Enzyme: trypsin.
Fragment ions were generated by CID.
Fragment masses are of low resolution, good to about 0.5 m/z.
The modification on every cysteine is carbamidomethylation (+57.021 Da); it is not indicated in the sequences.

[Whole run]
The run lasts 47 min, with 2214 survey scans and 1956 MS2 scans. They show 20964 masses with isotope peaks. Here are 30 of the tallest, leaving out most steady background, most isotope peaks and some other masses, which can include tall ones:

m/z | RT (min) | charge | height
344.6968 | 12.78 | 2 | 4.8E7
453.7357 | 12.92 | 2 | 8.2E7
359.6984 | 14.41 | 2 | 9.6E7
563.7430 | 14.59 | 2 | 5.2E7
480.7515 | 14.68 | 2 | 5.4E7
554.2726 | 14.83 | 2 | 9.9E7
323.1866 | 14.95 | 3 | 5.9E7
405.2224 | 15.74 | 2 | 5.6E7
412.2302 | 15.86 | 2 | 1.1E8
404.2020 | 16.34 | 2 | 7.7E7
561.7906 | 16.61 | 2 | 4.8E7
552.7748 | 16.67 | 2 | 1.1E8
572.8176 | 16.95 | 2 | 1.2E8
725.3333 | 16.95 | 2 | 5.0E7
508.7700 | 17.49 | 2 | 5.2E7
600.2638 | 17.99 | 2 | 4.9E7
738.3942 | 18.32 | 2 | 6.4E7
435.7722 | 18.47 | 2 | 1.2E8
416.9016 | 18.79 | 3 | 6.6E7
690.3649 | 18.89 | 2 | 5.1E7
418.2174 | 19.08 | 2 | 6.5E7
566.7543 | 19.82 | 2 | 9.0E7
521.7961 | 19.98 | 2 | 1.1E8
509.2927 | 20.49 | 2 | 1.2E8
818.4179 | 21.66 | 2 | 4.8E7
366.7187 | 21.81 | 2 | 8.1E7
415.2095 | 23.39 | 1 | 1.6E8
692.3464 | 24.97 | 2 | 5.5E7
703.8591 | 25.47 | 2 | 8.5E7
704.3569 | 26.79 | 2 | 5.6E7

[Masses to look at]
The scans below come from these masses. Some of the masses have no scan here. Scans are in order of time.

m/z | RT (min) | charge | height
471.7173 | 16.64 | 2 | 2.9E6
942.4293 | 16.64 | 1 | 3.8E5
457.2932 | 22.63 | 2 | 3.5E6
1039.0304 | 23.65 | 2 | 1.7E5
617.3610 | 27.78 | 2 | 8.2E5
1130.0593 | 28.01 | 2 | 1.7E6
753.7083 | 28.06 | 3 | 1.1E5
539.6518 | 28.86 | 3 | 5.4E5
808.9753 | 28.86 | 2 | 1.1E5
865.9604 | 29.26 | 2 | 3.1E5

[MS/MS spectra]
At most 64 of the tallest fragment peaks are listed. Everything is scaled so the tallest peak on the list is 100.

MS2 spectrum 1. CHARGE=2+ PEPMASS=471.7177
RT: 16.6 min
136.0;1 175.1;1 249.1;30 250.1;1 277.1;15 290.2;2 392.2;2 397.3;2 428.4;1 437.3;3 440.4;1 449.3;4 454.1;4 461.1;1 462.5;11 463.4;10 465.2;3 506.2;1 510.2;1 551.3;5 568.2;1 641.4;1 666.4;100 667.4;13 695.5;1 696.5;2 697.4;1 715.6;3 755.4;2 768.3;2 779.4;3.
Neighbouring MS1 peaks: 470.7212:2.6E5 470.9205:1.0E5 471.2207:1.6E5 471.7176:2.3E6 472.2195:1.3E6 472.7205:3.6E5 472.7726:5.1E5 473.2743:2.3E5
Fragment matches:
175.1	y1 +R
290.2	y2 +D
437.3	y3 +F
551.3	y4 +N
666.4	y5 +D
779.4	y6 +I
277.1	b2 +YI
392.2	b3 +D
506.2	b4 +N
768.3	b6 +FD
249.1	a2
462.5	prec-H2O(2+)
667.4	y5+i
Candidate peptides:
  YIDNFDR | 99%

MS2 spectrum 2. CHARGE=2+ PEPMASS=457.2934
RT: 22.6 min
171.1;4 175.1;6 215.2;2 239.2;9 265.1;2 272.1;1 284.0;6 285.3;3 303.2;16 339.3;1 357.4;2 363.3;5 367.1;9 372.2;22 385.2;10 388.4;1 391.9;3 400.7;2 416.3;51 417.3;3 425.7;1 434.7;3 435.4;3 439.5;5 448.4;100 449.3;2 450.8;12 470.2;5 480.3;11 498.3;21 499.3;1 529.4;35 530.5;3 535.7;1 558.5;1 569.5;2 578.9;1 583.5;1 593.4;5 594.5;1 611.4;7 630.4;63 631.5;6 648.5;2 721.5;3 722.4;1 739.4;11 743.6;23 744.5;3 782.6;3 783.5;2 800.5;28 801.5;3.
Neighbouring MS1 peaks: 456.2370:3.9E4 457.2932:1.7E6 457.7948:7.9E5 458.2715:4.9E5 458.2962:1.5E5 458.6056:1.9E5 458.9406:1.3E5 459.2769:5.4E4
Fragment matches:
175.1	y1 +R
303.2	y2 +Q
416.3	y3 +I
529.4	y4 +L
630.4	y5 +T
743.6	y6 +L
372.2	y6(2+)
800.5	y7 +G
171.1	b2 +IG
284.0	b3 +L
385.2	b4 +T
498.3	b5 +L
611.4	b6 +I
739.4	b7 +Q
782.6	y7-H2O
367.1	b4-H2O
480.3	b5-H2O
593.4	b6-H2O
721.5	b7-H2O
448.4	prec-H2O(2+)
417.3	y3+i
499.3	b5+i
530.5	y4+i
594.5	b6-H2O+i
631.5	y5+i
744.5	y6+i
801.5	y7+i
Candidate peptides:
  IGLTLIQR | 99%

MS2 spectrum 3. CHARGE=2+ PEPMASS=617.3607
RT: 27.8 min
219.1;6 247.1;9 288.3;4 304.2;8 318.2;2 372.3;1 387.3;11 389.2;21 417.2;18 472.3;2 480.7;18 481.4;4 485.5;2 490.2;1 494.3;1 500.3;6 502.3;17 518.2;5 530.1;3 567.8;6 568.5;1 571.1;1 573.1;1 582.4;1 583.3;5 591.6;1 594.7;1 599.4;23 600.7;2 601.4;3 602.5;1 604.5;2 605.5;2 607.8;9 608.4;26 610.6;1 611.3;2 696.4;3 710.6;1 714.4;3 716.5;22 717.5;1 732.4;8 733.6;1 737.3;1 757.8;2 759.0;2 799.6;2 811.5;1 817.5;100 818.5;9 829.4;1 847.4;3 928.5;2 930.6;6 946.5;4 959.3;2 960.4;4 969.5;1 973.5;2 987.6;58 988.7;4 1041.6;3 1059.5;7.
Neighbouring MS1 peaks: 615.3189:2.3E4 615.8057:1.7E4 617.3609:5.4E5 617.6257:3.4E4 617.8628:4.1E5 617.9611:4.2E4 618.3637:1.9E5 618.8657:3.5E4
Fragment matches:
288.3	y2 +IR
387.3	y3 +V
502.3	y4 +D
716.5	y6 +TL
817.5	y7 +T
930.6	y8 +I
987.6	y9 +G
567.8	y10(2+) +F
247.1	b2 +VF
304.2	b3 +G
417.2	b4 +I
518.2	b5 +T
732.4	b7 +TL
847.4	b8 +D
946.5	b9 +V
500.3	b5-H2O
601.4	b6-H2O
714.4	b7-H2O
928.5	b9-H2O
1041.6	b10-H2O
219.1	a2
389.2	a4
608.4	prec-H2O(2+)
602.5	b6-H2O+i
717.5	y6+i
733.6	b7+i
818.5	y7+i
988.7	y9+i
Candidate peptides:
  VFGITTLDVIR | 99%

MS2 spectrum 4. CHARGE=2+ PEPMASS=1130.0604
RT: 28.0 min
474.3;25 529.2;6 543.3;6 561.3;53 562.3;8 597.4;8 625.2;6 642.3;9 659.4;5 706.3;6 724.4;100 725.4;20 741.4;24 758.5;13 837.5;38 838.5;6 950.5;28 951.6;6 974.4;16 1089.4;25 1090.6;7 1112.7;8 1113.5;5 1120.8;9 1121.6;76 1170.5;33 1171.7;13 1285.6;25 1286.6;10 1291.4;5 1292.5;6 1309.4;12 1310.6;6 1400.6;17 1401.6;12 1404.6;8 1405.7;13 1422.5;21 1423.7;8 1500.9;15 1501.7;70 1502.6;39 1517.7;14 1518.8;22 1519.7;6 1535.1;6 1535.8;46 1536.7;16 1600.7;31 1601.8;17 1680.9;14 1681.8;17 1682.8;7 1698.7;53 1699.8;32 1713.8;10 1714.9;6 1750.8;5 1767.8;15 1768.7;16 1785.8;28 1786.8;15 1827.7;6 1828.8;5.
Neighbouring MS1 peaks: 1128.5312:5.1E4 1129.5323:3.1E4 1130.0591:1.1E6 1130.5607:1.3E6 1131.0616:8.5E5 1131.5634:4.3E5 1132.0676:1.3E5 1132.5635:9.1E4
Fragment matches:
474.3	y4
561.3	y5 +S
724.4	y6 +Y
837.5	y7 +I
950.5	y8 +L
1170.5	y10 +GY
1285.6	y11 +D
1400.6	y12 +D
1501.7	y13 +T
1600.7	y14 +V
1713.8	y15 +L
1827.7	y16 +N
659.4	b6
758.5	b7 +V
974.4	b9 +TD
1089.4	b10 +D
1309.4	b12 +GY
1422.5	b13 +L
1535.8	b14 +I
1698.7	b15 +Y
1785.8	b16 +S
543.3	y5-H2O
706.3	y6-H2O
529.2	b5-NH3
642.3	b6-NH3
741.4	b7-NH3
1291.4	b12-H2O
1292.5	b12-NH3
1404.6	b13-H2O
1405.7	b13-NH3
1517.7	b14-H2O
1518.8	b14-NH3
1680.9	b15-H2O
1681.8	b15-NH3
1767.8	b16-H2O
1120.8	prec-H2O(2+)
562.3	y5+i
725.4	y6+i
838.5	y7+i
951.6	y8+i
1090.6	b10+i
1171.7	y10+i
1286.6	y11+i
1401.6	y12+i
1423.7	b13+i
1502.6	y13+i
1519.7	b14-NH3+i
1536.7	b14+i
1601.8	y14+i
1682.8	b15-NH3+i
1699.8	b15+i
1714.9	y15+i
1768.7	b16-H2O+i
1786.8	b16+i
1828.8	y16+i
Candidate peptides:
  IGNFNLVTDDGYLIYSPETK | 99%

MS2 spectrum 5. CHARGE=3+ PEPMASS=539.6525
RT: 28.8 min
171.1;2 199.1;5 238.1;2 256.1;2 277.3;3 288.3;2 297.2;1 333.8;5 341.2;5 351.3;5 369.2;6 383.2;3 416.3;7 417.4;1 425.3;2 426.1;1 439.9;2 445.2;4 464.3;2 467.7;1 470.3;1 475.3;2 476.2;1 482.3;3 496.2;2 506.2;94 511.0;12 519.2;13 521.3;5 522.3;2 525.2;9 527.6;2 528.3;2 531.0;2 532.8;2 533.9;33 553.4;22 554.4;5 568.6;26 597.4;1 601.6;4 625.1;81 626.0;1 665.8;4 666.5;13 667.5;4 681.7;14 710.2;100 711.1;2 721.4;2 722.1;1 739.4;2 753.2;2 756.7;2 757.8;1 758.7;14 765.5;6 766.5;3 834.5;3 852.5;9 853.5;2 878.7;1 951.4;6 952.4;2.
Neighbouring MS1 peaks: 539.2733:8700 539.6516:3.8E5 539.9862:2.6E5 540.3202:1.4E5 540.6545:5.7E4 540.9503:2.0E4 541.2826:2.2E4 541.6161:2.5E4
Fragment matches:
288.3	y2 +LR
416.3	y3 +Q
553.4	y4 +H
277.3	y4(2+)
666.5	y5 +L
333.8	y5(2+)
765.5	y6 +V
383.2	y6(2+)
439.9	y7(2+) +L
475.3	y8(2+) +A
511.0	y9(2+) +A
568.6	y10(2+) +D
625.1	y11(2+) +I
681.7	y12(2+) +L
710.2	y13(2+) +G
758.7	y14(2+) +P
506.2	y14(3+)
199.1	b2 +TP
256.1	b3 +G
369.2	b4 +L
482.3	b5 +I
739.4	b8 +DAA
852.5	b9 +L
951.4	b10 +V
601.6	b12(2+) +LH
351.3	b4-H2O
834.5	b9-H2O
171.1	a2
533.9	prec-H2O(3+)
417.4	y3+i
554.4	y4+i
667.5	y5+i
766.5	y6+i
853.5	b9+i
952.4	b10+i
Candidate peptides:
  TPGLIDAALVLHQLR | 99%

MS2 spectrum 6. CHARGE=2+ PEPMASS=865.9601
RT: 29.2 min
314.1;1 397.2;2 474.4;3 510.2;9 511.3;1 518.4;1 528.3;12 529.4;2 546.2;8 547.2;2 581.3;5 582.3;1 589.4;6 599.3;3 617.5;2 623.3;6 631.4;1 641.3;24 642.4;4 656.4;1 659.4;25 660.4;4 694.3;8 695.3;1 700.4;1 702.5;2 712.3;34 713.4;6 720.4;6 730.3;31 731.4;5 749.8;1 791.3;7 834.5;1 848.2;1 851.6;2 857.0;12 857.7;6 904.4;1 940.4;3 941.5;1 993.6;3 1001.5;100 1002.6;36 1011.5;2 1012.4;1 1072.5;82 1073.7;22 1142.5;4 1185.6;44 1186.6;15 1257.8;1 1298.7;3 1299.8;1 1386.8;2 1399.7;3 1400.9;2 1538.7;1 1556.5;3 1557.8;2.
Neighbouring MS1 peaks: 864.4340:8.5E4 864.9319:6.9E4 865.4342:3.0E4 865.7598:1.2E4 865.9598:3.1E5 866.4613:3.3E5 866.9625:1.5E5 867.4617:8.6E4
Fragment matches:
474.4	y4
589.4	y5 +D
720.4	y6 +M
791.3	y7 +A
1001.5	y9 +PI
1072.5	y10 +A
1185.6	y11 +I
1298.7	y12 +L
1399.7	y13 +T
546.2	b5
659.4	b6 +I
730.3	b7 +A
940.4	b9 +PI
1011.5	b10 +A
1142.5	b11 +M
314.1	b3-H2O
528.3	b5-H2O
641.3	b6-H2O
712.3	b7-H2O
993.6	b10-H2O
857.0	prec-H2O(2+)
529.4	b5-H2O+i
547.2	b5+i
642.4	b6-H2O+i
660.4	b6+i
731.4	b7+i
941.5	b9+i
1002.6	y9+i
1012.4	b10+i
1073.7	y10+i
1186.6	y11+i
1299.8	y12+i
1400.9	y13+i
Candidate peptides:
  MTVTLIAPIAMDEGLR | 99%

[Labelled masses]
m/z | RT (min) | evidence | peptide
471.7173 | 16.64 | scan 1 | YIDNFDR
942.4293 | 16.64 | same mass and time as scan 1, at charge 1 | YIDNFDR
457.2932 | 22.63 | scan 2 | IGLTLIQR
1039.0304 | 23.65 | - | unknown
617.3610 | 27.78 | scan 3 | VFGITTLDVIR
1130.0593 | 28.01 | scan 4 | IGNFNLVTDDGYLIYSPETK
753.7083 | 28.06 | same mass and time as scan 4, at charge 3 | IGNFNLVTDDGYLIYSPETK
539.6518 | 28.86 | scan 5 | TPGLIDAALVLHQLR
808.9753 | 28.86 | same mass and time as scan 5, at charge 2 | TPGLIDAALVLHQLR
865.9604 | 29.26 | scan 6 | MTVTLIAPIAMDEGLR